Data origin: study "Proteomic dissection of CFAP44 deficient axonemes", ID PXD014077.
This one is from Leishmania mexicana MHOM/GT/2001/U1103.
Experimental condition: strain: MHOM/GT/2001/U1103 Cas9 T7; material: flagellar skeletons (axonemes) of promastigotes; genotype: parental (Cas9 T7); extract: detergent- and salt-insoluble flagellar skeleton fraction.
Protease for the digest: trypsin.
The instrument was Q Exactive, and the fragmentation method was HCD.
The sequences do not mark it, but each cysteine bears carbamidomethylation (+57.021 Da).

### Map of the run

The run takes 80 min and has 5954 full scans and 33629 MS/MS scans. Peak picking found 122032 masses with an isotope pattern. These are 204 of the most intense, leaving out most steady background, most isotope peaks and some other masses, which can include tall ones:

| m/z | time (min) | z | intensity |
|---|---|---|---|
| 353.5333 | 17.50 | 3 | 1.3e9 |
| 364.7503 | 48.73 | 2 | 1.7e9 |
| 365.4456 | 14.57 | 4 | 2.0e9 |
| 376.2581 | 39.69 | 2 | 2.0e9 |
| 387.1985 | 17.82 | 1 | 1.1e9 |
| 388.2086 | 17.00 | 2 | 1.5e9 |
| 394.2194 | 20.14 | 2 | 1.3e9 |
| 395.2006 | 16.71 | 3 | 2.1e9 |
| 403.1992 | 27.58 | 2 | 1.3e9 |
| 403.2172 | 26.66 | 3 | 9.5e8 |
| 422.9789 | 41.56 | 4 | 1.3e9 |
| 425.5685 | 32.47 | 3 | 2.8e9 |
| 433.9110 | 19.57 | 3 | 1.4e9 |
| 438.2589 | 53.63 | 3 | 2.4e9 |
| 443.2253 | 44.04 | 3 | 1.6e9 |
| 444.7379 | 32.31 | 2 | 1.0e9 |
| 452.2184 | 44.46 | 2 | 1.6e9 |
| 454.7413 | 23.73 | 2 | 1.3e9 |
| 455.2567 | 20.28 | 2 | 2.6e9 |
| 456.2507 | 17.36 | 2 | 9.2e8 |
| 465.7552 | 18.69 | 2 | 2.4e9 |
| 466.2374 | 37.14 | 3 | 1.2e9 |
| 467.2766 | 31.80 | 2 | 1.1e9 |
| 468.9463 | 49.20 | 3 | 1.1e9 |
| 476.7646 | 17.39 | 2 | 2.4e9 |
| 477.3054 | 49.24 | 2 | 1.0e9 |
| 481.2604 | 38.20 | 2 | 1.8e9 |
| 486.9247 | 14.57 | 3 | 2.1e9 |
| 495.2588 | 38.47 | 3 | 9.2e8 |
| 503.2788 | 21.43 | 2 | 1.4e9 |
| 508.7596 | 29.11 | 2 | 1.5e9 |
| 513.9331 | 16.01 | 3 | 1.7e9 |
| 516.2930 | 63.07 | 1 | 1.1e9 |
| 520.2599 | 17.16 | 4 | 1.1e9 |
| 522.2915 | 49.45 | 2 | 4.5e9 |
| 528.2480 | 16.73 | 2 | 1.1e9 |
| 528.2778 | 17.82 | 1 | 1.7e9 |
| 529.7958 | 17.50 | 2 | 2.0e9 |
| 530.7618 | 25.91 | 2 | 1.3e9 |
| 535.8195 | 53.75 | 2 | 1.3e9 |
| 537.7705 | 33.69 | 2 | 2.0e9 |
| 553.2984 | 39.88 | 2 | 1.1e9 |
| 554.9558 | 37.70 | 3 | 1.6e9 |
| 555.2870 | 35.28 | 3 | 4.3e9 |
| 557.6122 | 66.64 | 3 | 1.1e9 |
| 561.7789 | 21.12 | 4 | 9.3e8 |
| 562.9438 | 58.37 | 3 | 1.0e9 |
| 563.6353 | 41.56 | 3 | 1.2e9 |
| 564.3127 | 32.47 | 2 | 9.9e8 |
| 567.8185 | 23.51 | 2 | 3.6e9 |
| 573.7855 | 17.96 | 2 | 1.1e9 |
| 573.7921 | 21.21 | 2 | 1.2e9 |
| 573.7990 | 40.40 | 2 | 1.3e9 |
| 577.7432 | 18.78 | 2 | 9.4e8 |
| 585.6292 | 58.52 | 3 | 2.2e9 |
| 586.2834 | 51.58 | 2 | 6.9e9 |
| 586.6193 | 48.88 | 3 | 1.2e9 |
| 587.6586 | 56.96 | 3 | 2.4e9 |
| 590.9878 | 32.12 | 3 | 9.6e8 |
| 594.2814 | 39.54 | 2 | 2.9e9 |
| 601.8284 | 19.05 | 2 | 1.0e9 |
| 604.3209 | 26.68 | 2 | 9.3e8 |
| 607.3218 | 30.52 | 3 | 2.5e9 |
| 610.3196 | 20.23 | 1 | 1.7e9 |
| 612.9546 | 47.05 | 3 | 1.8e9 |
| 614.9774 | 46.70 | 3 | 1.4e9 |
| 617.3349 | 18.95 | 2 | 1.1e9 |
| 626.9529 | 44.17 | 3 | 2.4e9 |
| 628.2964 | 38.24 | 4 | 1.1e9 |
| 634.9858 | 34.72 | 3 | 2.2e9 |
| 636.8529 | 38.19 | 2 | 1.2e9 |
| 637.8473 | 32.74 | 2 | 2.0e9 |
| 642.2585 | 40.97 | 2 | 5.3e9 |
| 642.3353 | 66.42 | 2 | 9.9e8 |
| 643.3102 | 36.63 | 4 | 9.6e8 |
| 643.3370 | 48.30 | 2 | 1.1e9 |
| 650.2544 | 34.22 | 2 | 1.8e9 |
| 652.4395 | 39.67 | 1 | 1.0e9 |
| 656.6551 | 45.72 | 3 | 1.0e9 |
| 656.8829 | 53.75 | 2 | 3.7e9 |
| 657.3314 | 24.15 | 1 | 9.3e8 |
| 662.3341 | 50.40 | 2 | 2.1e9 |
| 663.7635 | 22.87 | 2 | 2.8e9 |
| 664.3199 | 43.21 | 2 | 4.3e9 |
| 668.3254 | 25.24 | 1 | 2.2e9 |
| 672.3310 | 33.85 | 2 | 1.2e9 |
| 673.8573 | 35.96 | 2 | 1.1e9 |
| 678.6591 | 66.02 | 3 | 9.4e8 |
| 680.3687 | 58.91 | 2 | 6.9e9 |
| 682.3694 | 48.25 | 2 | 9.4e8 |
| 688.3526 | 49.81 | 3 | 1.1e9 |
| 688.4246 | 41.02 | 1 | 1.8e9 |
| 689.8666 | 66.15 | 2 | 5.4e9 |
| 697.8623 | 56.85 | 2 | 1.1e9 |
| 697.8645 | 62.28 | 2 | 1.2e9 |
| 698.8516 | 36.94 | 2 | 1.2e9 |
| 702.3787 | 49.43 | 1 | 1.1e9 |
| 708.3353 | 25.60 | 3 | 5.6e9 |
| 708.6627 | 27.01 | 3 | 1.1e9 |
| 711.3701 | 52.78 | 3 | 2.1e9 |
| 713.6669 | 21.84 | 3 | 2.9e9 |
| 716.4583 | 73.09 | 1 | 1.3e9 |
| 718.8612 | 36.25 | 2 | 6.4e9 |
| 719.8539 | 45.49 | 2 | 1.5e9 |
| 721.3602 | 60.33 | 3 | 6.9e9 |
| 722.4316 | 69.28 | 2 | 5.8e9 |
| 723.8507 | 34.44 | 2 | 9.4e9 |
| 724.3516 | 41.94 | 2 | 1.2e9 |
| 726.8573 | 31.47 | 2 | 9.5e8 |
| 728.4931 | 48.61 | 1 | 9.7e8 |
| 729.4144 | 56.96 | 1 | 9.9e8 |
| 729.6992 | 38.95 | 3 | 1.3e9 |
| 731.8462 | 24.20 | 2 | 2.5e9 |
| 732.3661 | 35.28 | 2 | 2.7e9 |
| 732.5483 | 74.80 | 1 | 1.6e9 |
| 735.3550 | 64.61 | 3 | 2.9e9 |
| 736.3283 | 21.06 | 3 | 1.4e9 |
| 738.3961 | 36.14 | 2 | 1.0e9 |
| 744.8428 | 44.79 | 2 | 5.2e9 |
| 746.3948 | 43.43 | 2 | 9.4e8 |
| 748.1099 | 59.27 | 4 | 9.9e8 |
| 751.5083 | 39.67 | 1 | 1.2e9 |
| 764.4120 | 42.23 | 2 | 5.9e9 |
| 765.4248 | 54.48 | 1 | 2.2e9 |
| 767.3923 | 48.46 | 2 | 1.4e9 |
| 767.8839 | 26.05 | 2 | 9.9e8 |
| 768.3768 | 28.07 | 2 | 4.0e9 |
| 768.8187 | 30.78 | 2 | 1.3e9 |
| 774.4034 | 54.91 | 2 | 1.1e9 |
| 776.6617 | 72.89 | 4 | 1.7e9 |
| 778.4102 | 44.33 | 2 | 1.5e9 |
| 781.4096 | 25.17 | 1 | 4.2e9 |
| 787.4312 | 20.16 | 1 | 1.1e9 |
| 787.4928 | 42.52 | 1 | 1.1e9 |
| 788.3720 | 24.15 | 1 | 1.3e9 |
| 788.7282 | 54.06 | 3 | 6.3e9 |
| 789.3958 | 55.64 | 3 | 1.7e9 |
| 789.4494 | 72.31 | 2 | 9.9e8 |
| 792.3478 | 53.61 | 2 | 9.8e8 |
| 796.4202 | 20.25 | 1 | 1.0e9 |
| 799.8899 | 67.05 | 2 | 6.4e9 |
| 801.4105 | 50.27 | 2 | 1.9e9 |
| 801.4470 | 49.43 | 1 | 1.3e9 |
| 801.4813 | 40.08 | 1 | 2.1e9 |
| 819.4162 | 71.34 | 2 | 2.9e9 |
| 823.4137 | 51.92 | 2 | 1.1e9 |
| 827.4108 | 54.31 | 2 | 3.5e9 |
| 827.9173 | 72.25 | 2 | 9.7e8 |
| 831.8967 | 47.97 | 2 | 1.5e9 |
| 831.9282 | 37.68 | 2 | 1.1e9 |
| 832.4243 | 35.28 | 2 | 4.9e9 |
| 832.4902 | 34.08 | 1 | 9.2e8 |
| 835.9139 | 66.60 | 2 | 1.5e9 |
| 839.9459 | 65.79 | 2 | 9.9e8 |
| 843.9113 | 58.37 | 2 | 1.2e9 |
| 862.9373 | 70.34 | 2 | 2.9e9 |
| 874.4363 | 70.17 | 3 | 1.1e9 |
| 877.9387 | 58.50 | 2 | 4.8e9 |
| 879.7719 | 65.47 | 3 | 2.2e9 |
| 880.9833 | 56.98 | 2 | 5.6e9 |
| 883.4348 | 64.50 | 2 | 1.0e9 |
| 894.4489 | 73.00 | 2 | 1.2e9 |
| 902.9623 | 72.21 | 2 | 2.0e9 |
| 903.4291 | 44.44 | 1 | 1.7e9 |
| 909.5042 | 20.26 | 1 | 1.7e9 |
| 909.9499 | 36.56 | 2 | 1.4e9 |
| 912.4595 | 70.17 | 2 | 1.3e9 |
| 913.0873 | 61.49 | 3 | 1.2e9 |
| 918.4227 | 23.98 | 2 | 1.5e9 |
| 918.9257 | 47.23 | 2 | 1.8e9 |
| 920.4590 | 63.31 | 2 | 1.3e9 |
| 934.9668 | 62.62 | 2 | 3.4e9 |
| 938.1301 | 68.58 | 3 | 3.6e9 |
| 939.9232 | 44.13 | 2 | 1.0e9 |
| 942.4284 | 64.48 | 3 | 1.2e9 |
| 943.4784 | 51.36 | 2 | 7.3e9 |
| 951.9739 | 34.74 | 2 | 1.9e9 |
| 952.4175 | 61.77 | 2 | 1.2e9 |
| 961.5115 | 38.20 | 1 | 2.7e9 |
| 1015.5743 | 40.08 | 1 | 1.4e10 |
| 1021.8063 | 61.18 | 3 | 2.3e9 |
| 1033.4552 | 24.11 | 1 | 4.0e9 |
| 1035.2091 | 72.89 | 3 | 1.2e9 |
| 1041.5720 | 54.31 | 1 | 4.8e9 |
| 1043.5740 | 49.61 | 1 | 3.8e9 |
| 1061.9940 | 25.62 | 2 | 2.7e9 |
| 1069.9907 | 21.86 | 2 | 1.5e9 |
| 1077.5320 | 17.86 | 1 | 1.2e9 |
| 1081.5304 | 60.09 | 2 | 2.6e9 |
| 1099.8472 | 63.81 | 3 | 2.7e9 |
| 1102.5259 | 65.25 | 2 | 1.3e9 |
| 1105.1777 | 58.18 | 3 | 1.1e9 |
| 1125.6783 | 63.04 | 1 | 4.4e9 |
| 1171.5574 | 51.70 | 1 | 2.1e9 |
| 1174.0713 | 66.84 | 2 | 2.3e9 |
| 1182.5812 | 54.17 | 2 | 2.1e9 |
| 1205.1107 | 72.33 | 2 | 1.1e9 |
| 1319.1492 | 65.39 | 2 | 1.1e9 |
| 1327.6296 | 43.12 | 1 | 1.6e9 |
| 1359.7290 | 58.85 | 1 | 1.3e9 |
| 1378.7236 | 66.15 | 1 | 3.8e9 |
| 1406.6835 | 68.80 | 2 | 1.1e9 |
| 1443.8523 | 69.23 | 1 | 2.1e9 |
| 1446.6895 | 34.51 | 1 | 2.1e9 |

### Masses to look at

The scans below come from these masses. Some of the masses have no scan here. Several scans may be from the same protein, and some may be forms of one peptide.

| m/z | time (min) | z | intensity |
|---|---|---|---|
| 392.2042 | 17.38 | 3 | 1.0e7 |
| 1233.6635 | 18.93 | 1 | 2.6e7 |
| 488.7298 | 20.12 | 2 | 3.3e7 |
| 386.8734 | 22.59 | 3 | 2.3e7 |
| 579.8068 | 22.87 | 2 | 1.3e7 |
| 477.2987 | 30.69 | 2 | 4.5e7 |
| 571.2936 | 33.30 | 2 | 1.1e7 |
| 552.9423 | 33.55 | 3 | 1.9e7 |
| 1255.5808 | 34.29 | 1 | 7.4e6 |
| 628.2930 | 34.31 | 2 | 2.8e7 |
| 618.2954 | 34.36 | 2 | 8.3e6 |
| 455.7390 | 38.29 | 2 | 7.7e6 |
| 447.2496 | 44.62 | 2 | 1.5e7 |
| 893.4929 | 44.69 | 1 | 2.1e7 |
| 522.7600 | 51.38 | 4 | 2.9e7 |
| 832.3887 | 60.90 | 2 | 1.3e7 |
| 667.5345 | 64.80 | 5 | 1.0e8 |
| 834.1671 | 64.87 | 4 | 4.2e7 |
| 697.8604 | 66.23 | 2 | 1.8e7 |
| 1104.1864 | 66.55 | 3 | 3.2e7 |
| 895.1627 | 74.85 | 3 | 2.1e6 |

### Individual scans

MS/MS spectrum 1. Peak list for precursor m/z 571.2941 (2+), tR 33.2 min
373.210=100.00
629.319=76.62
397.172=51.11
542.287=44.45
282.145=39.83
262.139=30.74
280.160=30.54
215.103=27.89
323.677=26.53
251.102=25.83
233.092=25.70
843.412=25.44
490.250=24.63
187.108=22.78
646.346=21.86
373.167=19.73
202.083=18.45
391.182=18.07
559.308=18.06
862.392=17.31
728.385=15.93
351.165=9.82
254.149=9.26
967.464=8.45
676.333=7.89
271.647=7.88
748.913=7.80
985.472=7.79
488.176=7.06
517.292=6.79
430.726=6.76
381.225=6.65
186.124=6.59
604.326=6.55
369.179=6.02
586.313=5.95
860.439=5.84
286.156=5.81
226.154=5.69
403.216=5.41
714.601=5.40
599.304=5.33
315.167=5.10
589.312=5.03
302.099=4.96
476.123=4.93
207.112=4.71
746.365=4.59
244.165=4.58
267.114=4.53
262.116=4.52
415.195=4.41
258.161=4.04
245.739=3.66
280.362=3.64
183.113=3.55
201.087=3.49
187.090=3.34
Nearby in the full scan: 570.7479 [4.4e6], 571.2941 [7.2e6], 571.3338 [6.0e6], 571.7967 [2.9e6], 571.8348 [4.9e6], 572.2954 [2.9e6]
Possible sequences:
- [-17.0265]-QAVDVSPMRR, 0.99
Protein: 40S ribosomal protein S5 (LMXM_11_0960, E9ANP0)
Peak assignments: 559.308 is y4; 646.346 is y5; 323.677 is y5++; 373.210 is y6++; 860.439 is y7; 430.726 is y7++; 282.145 is b3; 397.172 is b4; 967.464 is b9; 542.287 is y4-NH3; 629.319 is y5-NH3; 315.167 is y5-NH3++; 728.385 is y6-NH3; 843.412 is y7-NH3; 254.149 is a3; 369.179 is a4; 187.108 is int VS; 215.103 is int VD

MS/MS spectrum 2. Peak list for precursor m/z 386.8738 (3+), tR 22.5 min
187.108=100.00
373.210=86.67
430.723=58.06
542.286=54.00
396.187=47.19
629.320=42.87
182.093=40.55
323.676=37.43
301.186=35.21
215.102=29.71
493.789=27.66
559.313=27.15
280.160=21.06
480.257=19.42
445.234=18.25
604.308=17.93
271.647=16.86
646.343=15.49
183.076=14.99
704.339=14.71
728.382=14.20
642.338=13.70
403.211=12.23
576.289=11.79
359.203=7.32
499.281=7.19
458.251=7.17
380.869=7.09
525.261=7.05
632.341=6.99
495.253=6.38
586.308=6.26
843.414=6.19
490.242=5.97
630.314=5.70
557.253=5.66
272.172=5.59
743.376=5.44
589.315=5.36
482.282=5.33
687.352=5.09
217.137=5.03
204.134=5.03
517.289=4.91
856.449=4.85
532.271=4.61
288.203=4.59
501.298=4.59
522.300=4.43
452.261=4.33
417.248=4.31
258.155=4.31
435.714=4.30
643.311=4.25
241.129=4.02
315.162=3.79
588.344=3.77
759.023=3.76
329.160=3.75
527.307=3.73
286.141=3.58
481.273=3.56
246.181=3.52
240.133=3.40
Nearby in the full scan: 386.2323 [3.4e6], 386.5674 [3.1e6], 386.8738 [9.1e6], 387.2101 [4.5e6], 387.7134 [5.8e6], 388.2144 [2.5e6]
Relative to scan 1, this peptide measures about 17.03 Da heavier. Recurring here: that scan's y4, y5, y5++, y6++ and y7++.
Possible sequences:
- QAVDVSPMRR, 0.99
Protein: 40S ribosomal protein S5 (LMXM_11_0960, E9ANP0)
Peak assignments: 559.313 is y4; 280.160 is y4++; 646.343 is y5; 323.676 is y5++; 373.210 is y6++; 430.723 is y7++; 480.257 is y8++; 445.234 is y3-NH3; 542.286 is y4-NH3; 271.647 is y4-NH3++; 629.320 is y5-NH3; 315.162 is y5-NH3++; 728.382 is y6-NH3; 843.414 is y7-NH3; 182.093 is b2-H2O; 183.076 is b2-NH3; 396.187 is b4-H2O; 495.253 is b5-H2O; 380.869 is parent-H2O+++; 187.108 is int VS; 215.102 is int VD; 286.141 is int AVD

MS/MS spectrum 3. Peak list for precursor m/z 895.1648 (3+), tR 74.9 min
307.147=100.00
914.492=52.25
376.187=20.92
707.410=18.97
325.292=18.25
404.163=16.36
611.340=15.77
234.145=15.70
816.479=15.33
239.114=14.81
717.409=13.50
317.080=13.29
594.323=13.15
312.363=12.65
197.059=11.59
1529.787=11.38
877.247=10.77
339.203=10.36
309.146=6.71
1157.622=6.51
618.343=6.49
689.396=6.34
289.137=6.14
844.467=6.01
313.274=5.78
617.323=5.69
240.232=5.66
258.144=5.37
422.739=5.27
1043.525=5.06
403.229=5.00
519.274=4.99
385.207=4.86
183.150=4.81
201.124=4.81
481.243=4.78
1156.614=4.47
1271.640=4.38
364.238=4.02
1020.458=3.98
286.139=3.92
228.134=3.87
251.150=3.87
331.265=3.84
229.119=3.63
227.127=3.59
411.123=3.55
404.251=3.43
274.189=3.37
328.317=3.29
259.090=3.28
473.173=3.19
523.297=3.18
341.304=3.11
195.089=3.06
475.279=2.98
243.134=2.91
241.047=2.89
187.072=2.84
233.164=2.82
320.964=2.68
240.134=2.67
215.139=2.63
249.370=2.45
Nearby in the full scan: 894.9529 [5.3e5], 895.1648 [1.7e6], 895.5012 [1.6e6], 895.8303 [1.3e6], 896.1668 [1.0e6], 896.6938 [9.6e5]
Possible sequences:
- HTLEIIHLLTDENPLQVVVDAVSK, 0.99
Protein: 40S ribosomal protein S5 (LMXM_11_0960, E9ANP0)
Peak assignments: 234.145 is y2; 404.251 is y4; 519.274 is y5; 618.343 is y6; 717.409 is y7; 816.479 is y8; 239.114 is b2; 481.243 is b4; 594.323 is b5; 707.410 is b6; 844.467 is b7; 422.739 is b7++; 1529.787 is b13; 1157.622 is y21-H2O++; 689.396 is b6-H2O; 240.134 is int AVS-H2O; 258.144 is int AVS; 286.139 is int VDA; 339.203 is int PLQ; 385.207 is int VVDA

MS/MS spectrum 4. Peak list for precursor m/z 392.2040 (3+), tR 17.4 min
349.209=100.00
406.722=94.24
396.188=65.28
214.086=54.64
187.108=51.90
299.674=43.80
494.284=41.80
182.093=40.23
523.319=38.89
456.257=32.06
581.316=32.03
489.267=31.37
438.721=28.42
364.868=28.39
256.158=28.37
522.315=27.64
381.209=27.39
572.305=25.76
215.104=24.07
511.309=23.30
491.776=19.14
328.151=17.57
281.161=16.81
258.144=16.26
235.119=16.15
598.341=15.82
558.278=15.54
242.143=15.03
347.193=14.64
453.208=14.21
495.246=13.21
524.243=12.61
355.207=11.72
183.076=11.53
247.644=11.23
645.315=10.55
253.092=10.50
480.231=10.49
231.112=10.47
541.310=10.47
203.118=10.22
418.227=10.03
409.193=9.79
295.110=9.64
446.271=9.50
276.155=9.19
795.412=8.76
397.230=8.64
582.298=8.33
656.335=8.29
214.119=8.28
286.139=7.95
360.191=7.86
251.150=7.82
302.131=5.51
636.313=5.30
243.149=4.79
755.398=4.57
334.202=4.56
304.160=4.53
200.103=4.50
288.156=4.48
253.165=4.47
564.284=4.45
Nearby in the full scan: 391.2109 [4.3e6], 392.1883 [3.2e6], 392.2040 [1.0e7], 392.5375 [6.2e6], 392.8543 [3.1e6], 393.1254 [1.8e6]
Relative to scan 2, the neutral mass is about 15.99 Da heavier. Shifted by that mass, divided by the ion's charge: that scan's y4++ to 288.156, y6++ to 381.209, y7++ to 438.721.
Possible sequences:
- QAVDVSPM[+15.9949]RR, 0.90
Protein: 40S ribosomal protein S5 (LMXM_11_0960, E9ANP0)
Peak assignments: 288.156 is y4++; 381.209 is y6++; 438.721 is y7++; 200.103 is b2; 511.309 is y4-CH4SO; 558.278 is y4-NH3; 256.158 is y4-CH4SO++; 598.341 is y5-CH4SO; 645.315 is y5-NH3; 349.209 is y6-CH4SO++; 406.722 is y7-CH4SO++; 182.093 is b2-H2O; 183.076 is b2-NH3; 281.161 is b3-H2O; 396.188 is b4-H2O; 582.298 is b6-H2O

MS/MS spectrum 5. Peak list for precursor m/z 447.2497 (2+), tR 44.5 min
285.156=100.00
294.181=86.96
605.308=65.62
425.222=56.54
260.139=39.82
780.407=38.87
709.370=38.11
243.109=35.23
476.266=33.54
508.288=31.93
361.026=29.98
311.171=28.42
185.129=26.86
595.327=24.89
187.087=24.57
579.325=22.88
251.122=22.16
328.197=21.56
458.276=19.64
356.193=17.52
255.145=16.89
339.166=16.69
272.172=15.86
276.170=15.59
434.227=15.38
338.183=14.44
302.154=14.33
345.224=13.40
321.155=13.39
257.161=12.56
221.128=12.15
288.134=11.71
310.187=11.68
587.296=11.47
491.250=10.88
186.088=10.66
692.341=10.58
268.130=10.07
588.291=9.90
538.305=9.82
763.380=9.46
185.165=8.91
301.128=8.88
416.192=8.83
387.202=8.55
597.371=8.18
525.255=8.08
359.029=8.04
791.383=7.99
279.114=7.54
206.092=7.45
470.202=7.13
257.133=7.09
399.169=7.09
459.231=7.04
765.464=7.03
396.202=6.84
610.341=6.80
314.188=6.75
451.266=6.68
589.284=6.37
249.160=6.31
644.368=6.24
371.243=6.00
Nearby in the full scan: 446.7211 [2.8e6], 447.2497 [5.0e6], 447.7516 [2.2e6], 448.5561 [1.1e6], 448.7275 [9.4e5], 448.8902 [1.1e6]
Possible sequences:
- LANGLMFK, 0.99
Protein: 40S ribosomal protein S5 (LMXM_11_0960, E9ANP0)
Peak assignments: 294.181 is y2; 425.222 is y3; 538.305 is y4; 595.327 is y5; 709.370 is y6; 780.407 is y7; 185.129 is b2; 356.193 is b4; 276.170 is y2-H2O; 692.341 is y6-NH3; 763.380 is y7-NH3; 338.183 is b4-H2O; 339.166 is b4-NH3; 451.266 is b5-H2O; 328.197 is a4; 243.109 is int ANG; 285.156 is int NGL; 302.154 is int GLM
Likely also present: TWEMGLR/2 at m/z 446.72, with 288.134 is b2; 345.224 is y3; 476.266 is y4; 605.308 is y5; 791.383 is y6

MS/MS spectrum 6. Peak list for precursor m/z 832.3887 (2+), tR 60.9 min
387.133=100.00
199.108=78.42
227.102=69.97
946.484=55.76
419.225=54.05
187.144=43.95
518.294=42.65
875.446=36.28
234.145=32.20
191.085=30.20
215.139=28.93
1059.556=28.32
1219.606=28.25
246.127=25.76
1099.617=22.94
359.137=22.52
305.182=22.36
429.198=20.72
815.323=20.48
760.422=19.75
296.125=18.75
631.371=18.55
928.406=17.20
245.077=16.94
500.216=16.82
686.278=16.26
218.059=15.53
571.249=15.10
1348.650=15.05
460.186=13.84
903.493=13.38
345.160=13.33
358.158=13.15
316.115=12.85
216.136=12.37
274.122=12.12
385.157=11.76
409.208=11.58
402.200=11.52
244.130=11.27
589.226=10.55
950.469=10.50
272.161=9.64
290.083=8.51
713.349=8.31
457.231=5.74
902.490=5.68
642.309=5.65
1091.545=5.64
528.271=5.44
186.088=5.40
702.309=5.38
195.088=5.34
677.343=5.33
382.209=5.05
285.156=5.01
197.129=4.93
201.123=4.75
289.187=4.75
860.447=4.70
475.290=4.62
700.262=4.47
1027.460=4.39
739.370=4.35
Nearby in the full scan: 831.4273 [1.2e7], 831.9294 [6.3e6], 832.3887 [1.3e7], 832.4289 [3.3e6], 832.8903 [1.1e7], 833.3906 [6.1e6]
Possible sequences:
- SMPECLADEIVNASK, 0.99
Protein: 40S ribosomal protein S5 (LMXM_11_0960, E9ANP0)
Peak assignments: 234.145 is y2; 305.182 is y3; 419.225 is y4; 518.294 is y5; 760.422 is y7; 875.446 is y8; 946.484 is y9; 1219.606 is y11; 1348.650 is y12; 216.136 is y2-H2O; 402.200 is y4-NH3; 191.085 is a2; 285.156 is int VNA; 316.115 is int ADE; 345.160 is int CLA; 358.158 is int DEI; 387.133 is int PEC; 429.198 is int LADE; 457.231 is int DEIV; 460.186 is int CLAD; 500.216 is int PECL; 686.278 is int PECLAD

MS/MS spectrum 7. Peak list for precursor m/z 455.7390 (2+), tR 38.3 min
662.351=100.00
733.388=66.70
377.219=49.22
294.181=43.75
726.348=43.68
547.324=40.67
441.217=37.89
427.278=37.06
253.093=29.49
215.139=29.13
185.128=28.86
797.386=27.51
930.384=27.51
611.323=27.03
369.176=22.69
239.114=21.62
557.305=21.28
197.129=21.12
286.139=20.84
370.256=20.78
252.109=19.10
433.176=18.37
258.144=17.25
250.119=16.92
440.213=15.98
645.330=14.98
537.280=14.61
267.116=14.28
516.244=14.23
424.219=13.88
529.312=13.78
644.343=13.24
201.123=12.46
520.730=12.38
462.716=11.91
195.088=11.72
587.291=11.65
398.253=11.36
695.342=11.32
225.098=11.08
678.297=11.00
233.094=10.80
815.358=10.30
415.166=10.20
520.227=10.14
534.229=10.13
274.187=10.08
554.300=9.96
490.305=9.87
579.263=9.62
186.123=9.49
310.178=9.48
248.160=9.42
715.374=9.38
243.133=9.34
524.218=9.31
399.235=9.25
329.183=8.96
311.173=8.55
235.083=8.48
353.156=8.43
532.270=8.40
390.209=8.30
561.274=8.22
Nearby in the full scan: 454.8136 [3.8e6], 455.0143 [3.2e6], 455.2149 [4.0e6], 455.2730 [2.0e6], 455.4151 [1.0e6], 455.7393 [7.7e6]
Relative to scan 5, this peptide measures about 16.98 Da heavier. Shared peaks include that scan's b2 and y2. Moved by the same mass: scan 5's y6 to 726.348, y7 to 797.386.
Possible sequences:
- LAN[+0.9840]GLM[+15.9949]FK, 0.99
Protein: 40S ribosomal protein S5 (LMXM_11_0960, E9ANP0)
Peak assignments: 294.181 is y2; 441.217 is y3; 554.300 is y4; 611.323 is y5; 726.348 is y6; 797.386 is y7; 185.128 is b2; 377.219 is y3-CH4SO; 490.305 is y4-CH4SO; 537.280 is y4-NH3; 547.324 is y5-CH4SO; 662.351 is y6-CH4SO; 733.388 is y7-CH4SO

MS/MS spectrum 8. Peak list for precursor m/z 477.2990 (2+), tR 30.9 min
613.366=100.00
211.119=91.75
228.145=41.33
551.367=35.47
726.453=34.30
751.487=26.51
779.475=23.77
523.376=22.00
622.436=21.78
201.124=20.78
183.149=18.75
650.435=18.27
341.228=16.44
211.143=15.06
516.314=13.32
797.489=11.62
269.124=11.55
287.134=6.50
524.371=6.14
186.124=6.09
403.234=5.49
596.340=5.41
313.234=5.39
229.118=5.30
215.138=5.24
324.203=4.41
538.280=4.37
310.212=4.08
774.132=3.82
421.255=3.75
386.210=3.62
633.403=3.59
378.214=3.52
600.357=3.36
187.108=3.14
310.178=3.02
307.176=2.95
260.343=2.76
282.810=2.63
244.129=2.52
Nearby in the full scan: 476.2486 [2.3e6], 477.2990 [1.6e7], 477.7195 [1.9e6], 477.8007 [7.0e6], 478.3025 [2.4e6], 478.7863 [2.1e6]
Possible sequences:
- ARIPIVER, 0.99
Protein: 40S ribosomal protein S5 (LMXM_11_0960, E9ANP0)
Peak assignments: 403.234 is y3; 516.314 is y4; 613.366 is y5; 726.453 is y6; 228.145 is b2; 341.228 is b3; 551.367 is b5; 650.435 is b6; 779.475 is b7; 287.134 is y2-NH3; 596.340 is y5-NH3; 211.119 is b2-NH3; 324.203 is b3-NH3; 421.255 is b4-NH3; 633.403 is b6-NH3; 313.234 is a3; 622.436 is a6; 751.487 is a7; 183.149 is int IP-CO; 201.124 is int VE-CO; 211.143 is int IP; 229.118 is int VE; 310.212 is int PIV

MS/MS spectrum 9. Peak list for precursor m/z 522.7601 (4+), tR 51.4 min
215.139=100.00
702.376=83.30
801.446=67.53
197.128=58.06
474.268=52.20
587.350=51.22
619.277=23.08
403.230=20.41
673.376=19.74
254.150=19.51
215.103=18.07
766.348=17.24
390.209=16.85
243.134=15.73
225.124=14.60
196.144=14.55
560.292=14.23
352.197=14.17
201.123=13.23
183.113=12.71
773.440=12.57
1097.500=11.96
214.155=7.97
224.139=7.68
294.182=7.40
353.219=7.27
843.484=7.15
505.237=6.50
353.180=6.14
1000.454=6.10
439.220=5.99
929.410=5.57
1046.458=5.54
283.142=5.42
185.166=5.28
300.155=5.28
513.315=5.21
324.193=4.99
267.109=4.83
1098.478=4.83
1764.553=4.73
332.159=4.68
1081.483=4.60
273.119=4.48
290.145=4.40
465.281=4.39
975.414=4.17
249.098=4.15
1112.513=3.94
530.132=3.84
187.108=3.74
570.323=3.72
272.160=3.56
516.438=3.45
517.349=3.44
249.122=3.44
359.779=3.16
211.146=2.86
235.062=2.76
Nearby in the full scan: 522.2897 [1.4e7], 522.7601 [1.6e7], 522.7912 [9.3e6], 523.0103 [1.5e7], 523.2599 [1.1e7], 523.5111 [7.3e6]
Possible sequences: no confident match
Seems to contain ions of: EIVDLALDR/2 at m/z 522.29, with 243.134 is b2; 290.145 is y2; 403.230 is y3; 474.268 is y4; 587.350 is y5; 702.376 is y6; 801.446 is y7

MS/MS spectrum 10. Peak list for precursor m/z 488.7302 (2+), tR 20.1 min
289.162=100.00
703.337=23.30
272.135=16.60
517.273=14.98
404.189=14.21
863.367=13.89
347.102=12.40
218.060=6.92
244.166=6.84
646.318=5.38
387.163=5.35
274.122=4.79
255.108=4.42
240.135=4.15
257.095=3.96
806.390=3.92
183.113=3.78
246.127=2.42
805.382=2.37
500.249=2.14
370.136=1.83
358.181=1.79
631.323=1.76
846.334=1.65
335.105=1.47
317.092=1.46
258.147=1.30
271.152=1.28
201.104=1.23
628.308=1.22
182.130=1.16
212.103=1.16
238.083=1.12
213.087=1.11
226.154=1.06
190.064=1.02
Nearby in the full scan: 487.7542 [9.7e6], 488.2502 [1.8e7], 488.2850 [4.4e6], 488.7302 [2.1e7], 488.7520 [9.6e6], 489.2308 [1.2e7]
Possible sequences:
- LCDAAAAER, 0.70
Protein: Fas-binding factor 1 C-terminal domain-containing protein (LMXM_29_2830, E9B156), if the peptide is right
Peak assignments: 517.273 is y5; 703.337 is y7; 863.367 is y8; 274.122 is b2; 500.249 is y5-NH3; 846.334 is y8-NH3; 246.127 is a2; 347.102 is int CDA

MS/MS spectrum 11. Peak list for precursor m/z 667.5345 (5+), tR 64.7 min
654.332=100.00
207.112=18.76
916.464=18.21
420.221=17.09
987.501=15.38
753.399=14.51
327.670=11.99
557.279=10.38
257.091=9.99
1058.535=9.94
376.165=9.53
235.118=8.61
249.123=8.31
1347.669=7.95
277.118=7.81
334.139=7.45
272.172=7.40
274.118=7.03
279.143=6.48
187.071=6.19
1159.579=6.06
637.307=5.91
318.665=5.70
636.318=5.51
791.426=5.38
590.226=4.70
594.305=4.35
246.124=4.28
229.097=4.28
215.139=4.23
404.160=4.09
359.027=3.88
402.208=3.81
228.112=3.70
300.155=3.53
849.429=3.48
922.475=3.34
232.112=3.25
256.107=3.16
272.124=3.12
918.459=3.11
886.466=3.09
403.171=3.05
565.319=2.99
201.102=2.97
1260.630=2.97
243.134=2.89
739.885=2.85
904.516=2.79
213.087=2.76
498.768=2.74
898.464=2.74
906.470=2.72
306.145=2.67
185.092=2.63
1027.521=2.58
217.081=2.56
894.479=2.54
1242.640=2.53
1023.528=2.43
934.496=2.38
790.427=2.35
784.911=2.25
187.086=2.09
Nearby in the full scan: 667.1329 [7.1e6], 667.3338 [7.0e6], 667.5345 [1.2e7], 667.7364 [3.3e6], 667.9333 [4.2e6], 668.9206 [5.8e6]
Possible sequences:
- WSFEGLETSELALRDHISTTAAYVPHTSGR with an M+2 precursor, 0.90
Protein: 40S ribosomal protein S5 (LMXM_11_0960, E9ANP0)
Peak assignments: 420.221 is y4; 557.279 is y5; 279.143 is y5++; 654.332 is y6; 327.670 is y6++; 753.399 is y7; 916.464 is y8; 987.501 is y9; 1058.535 is y10; 1159.579 is y11; 1260.630 is y12; 1347.669 is y13; 274.118 is b2; 402.208 is y4-H2O; 636.318 is y6-H2O; 637.307 is y6-NH3; 318.665 is y6-H2O++; 256.107 is b2-H2O; 246.124 is a2; 187.071 is int EG; 215.139 is int LE-CO; 217.081 is int SE; 235.118 is int PH; 243.134 is int LE; 249.123 is int FE-CO; 277.118 is int FE; 300.155 is int EGL; 306.145 is int AAY; 334.139 is int FEG

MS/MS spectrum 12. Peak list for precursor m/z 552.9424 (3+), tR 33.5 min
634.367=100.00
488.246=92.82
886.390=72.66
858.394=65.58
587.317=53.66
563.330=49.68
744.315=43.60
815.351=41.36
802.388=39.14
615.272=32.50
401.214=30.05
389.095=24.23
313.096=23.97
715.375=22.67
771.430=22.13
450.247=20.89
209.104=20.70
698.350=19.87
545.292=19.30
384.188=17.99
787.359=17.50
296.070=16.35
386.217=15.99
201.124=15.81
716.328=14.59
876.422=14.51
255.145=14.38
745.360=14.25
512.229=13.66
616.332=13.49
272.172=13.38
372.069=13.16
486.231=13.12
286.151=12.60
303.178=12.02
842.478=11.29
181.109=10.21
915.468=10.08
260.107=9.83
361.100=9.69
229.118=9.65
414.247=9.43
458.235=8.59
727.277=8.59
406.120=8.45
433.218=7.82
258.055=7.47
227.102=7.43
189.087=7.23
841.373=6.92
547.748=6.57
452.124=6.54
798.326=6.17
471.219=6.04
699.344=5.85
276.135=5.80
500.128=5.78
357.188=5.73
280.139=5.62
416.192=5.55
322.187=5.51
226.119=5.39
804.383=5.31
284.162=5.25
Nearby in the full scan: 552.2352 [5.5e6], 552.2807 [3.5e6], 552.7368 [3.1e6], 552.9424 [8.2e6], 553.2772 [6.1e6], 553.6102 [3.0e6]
Possible sequences:
- RAEEEEAAHALFQR, 0.99
Protein: Fas-binding factor 1 C-terminal domain-containing protein (LMXM_29_2830, E9B156)
Peak assignments: 303.178 is y2; 450.247 is y3; 563.330 is y4; 634.367 is y5; 771.430 is y6; 386.217 is y6++; 357.188 is b3; 486.231 is b4; 615.272 is b5; 744.315 is b6; 815.351 is b7; 886.390 is b8; 512.229 is b9++; 547.748 is b10++; 286.151 is y2-NH3; 433.218 is y3-NH3; 798.326 is b7-NH3; 458.235 is a4; 787.359 is a7; 858.394 is a8; 280.139 is int AAH; 322.187 is int HAL

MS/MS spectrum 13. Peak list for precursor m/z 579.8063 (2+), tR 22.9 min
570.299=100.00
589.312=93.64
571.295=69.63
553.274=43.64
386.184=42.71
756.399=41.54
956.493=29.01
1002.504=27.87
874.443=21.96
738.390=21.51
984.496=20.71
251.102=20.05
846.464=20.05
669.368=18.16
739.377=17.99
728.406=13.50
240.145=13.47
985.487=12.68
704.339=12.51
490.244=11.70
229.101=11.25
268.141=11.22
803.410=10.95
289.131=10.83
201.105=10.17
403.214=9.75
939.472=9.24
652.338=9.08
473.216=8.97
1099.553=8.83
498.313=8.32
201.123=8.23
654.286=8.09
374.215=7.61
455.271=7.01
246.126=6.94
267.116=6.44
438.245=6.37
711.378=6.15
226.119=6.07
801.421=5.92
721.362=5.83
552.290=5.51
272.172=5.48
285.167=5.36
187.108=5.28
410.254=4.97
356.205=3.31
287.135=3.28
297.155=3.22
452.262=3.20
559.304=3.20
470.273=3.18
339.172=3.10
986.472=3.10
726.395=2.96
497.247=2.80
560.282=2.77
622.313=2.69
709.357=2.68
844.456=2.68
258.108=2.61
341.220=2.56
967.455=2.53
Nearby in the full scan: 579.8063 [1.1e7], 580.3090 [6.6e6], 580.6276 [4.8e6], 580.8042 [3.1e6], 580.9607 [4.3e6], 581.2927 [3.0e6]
Possible sequences:
- RQAVDVSPMR, 0.99
Protein: 40S ribosomal protein S5 (LMXM_11_0960, E9ANP0)
Peak assignments: 403.214 is y3; 490.244 is y4; 589.312 is y5; 704.339 is y6; 803.410 is y7; 874.443 is y8; 1002.504 is y9; 285.167 is b2; 356.205 is b3; 455.271 is b4; 570.299 is b5; 669.368 is b6; 756.399 is b7; 984.496 is b9; 289.131 is y2-NH3; 386.184 is y3-NH3; 473.216 is y4-NH3; 268.141 is b2-NH3; 438.245 is b4-NH3; 552.290 is b5-H2O; 553.274 is b5-NH3; 652.338 is b6-NH3; 738.390 is b7-H2O; 739.377 is b7-NH3; 728.406 is a7; 956.493 is a9; 571.295 is parent-NH3++; 187.108 is int VS; 201.105 is int PM-CO; 229.101 is int PM

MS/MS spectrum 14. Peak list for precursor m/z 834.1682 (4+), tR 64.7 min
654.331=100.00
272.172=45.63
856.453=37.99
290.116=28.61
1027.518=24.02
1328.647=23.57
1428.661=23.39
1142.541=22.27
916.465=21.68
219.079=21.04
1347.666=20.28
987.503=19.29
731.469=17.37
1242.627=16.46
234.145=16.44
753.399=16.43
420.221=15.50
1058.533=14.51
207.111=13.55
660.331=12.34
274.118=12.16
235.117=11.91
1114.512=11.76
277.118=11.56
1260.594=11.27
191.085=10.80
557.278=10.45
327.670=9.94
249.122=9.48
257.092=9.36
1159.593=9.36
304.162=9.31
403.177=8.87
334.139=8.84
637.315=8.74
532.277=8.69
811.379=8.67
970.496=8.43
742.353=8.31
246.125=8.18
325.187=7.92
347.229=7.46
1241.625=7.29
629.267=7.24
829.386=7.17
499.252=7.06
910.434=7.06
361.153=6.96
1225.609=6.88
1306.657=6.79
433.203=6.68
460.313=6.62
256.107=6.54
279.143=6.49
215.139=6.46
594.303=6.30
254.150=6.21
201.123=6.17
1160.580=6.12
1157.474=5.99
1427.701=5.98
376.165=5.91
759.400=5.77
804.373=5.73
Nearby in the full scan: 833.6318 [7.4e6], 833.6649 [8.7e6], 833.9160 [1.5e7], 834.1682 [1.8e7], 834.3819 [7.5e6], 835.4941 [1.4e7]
Possible sequences:
- WSFEGLETSELALRDHISTTAAYVPHTSGR with an M+2 precursor, 0.90
Protein: 40S ribosomal protein S5 (LMXM_11_0960, E9ANP0)
Peak assignments: 420.221 is y4; 557.278 is y5; 279.143 is y5++; 654.331 is y6; 327.670 is y6++; 753.399 is y7; 916.465 is y8; 987.503 is y9; 1058.533 is y10; 1159.593 is y11; 1347.666 is y13; 1306.657 is y24++; 274.118 is b2; 1242.627 is y12-H2O; 256.107 is b2-H2O; 403.177 is b3-H2O; 246.125 is a2; 201.123 is int IS; 235.117 is int PH; 249.122 is int FE-CO; 277.118 is int FE; 334.139 is int FEG

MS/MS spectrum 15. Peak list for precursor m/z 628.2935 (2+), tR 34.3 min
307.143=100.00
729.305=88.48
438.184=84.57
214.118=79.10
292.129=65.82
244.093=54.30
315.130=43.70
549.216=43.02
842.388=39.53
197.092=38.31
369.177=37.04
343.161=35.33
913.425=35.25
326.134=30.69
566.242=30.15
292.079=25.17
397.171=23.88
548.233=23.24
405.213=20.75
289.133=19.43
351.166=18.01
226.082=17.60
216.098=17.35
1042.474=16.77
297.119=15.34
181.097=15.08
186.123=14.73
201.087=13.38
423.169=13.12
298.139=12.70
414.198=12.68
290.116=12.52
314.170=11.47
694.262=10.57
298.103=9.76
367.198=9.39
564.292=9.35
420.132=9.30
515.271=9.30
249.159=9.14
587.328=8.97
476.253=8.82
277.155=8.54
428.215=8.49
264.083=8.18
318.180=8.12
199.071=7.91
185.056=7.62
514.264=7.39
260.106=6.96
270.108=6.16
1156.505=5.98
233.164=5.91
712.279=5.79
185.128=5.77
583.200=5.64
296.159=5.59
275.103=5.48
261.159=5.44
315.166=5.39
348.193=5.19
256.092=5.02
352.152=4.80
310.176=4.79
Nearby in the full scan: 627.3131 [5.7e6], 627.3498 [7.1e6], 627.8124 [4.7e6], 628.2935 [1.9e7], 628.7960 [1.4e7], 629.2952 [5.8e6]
Possible sequences:
- VNEAIYQMCK, 0.99
Protein: 40S ribosomal protein S5 (LMXM_11_0960, E9ANP0)
Peak assignments: 307.143 is y2; 438.184 is y3; 566.242 is y4; 729.305 is y5; 842.388 is y6; 913.425 is y7; 1042.474 is y8; 1156.505 is y9; 214.118 is b2; 343.161 is b3; 414.198 is b4; 289.133 is y2-H2O; 290.116 is y2-NH3; 548.233 is y4-H2O; 549.216 is y4-NH3; 712.279 is y5-NH3; 197.092 is b2-NH3; 326.134 is b3-NH3; 397.171 is b4-NH3; 186.123 is a2; 315.166 is a3; 185.128 is int AI; 201.087 is int EA; 216.098 is int NE-CO; 226.082 is int NE-H2O; 244.093 is int NE; 249.159 is int IY-CO; 260.106 is int QM; 264.083 is int MC-CO; 277.155 is int IY; 292.079 is int MC; 292.129 is int YQ; 296.159 is int EAI-H2O; 297.119 is int NEA-H2O; 314.170 is int EAI; 315.130 is int NEA; 348.193 is int AIY; 405.213 is int IYQ; 423.169 is int YQM; 428.215 is int NEAI; 476.253 is int AIYQ; 583.200 is int YQMC

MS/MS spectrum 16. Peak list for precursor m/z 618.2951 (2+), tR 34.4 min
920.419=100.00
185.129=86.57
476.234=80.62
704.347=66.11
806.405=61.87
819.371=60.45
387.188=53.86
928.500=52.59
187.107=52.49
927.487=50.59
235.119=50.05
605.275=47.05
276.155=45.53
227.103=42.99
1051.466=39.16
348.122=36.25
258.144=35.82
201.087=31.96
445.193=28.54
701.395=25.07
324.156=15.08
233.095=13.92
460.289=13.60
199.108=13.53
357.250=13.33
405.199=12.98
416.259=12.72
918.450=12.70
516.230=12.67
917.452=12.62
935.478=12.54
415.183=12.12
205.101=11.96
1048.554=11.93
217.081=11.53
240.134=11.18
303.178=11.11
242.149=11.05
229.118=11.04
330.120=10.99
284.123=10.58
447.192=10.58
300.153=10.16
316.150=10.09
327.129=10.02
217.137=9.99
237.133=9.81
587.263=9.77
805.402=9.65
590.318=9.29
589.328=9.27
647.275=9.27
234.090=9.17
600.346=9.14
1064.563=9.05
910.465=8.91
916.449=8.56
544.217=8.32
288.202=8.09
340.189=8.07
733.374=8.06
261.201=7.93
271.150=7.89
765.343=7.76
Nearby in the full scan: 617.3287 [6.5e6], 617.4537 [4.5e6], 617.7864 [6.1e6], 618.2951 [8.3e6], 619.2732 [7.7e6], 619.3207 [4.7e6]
Possible sequences:
- ALMTDVEAEEK, 0.99
Protein: Fas-binding factor 1 C-terminal domain-containing protein (LMXM_29_2830, E9B156)
Peak assignments: 276.155 is y2; 405.199 is y3; 476.234 is y4; 605.275 is y5; 704.347 is y6; 819.371 is y7; 920.419 is y8; 1051.466 is y9; 185.129 is b2; 258.144 is y2-H2O; 387.188 is y3-H2O; 587.263 is y5-H2O; 201.087 is int EA; 205.101 is int MT-CO; 217.081 is int TD; 229.118 is int VE; 233.095 is int MT; 300.153 is int VEA; 316.150 is int TDV; 348.122 is int MTD; 415.183 is int DVEA; 445.193 is int TDVE; 447.192 is int MTDV

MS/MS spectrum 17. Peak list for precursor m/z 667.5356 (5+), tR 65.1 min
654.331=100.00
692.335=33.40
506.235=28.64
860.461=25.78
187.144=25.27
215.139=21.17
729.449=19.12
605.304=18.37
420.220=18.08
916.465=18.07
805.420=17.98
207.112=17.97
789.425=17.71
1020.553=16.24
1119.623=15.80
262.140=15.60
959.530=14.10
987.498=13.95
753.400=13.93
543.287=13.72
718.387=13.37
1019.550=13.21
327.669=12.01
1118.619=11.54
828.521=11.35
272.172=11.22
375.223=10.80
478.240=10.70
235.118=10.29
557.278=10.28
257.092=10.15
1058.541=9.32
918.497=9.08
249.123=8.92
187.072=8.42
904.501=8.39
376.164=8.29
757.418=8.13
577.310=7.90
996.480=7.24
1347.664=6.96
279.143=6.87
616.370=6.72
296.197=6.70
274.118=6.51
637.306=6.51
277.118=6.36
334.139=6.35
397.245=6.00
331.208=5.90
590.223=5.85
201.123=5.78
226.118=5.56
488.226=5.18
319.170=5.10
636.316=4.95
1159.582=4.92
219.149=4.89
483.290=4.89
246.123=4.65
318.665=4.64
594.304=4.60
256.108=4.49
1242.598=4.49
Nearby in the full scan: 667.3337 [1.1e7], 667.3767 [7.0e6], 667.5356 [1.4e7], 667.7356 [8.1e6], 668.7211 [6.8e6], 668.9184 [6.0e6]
Possible sequences:
- WSFEGLETSELALRDHISTTAAYVPHTSGR with an M+2 precursor, 0.90
Protein: 40S ribosomal protein S5 (LMXM_11_0960, E9ANP0)
Peak assignments: 319.170 is y3; 420.220 is y4; 557.278 is y5; 279.143 is y5++; 654.331 is y6; 327.669 is y6++; 753.400 is y7; 916.465 is y8; 987.498 is y9; 1058.541 is y10; 1159.582 is y11; 1347.664 is y13; 274.118 is b2; 636.316 is y6-H2O; 637.306 is y6-NH3; 318.665 is y6-H2O++; 256.108 is b2-H2O; 246.123 is a2; 334.139 is int FEG

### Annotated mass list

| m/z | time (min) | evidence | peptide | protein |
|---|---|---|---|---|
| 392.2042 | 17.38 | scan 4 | QAVDVSPM[+15.9949]RR | 40S ribosomal protein S5 (E9ANP0) |
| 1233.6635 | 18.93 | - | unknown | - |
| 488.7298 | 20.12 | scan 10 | LCDAAAAER (uncertain) | Fas-binding factor 1 C-terminal domain-containing protein (E9B156), if the peptide is right |
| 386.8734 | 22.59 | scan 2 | QAVDVSPMRR | 40S ribosomal protein S5 (E9ANP0) |
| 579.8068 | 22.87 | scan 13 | RQAVDVSPMR | 40S ribosomal protein S5 (E9ANP0) |
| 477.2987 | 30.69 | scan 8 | ARIPIVER | 40S ribosomal protein S5 (E9ANP0) |
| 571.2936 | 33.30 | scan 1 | [-17.0265]-QAVDVSPMRR | 40S ribosomal protein S5 (E9ANP0) |
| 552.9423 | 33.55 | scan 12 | RAEEEEAAHALFQR | Fas-binding factor 1 C-terminal domain-containing protein (E9B156) |
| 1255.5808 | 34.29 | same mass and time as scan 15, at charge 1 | VNEAIYQMCK | 40S ribosomal protein S5 (E9ANP0) |
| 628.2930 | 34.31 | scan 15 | VNEAIYQMCK | 40S ribosomal protein S5 (E9ANP0) |
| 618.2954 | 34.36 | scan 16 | ALMTDVEAEEK | Fas-binding factor 1 C-terminal domain-containing protein (E9B156) |
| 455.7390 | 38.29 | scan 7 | LAN[+0.9840]GLM[+15.9949]FK | 40S ribosomal protein S5 (E9ANP0) |
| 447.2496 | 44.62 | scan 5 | LANGLMFK | 40S ribosomal protein S5 (E9ANP0) |
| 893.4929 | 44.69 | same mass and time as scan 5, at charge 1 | LANGLMFK | 40S ribosomal protein S5 (E9ANP0) |
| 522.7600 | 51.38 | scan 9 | unknown | - |
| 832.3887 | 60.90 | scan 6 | SMPECLADEIVNASK | 40S ribosomal protein S5 (E9ANP0) |
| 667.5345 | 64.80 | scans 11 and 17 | WSFEGLETSELALRDHISTTAAYVPHTSGR with an M+2 precursor | 40S ribosomal protein S5 (E9ANP0) |
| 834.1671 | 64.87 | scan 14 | WSFEGLETSELALRDHISTTAAYVPHTSGR with an M+2 precursor | 40S ribosomal protein S5 (E9ANP0) |
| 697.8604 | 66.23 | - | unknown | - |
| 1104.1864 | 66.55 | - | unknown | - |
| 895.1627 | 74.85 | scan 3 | HTLEIIHLLTDENPLQVVVDAVSK | 40S ribosomal protein S5 (E9ANP0) |

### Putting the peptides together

- Scans 1, 2, 3, 4, 5, 6, 7, 8, 11, 13, 14, 15 and 17: 8 peptides of 40S ribosomal protein S5 (LMXM_11_0960, E9ANP0). These scans cover residues 12-41, 50-65, 81-104, 122-142 and 154-168 of its 190 residues.
- Scans 12 and 16: 2 peptides of Fas-binding factor 1 C-terminal domain-containing protein (LMXM_29_2830, E9B156). These scans cover residues 134-144 and 278-291 of its 798 residues. Scan 10 may belong here too.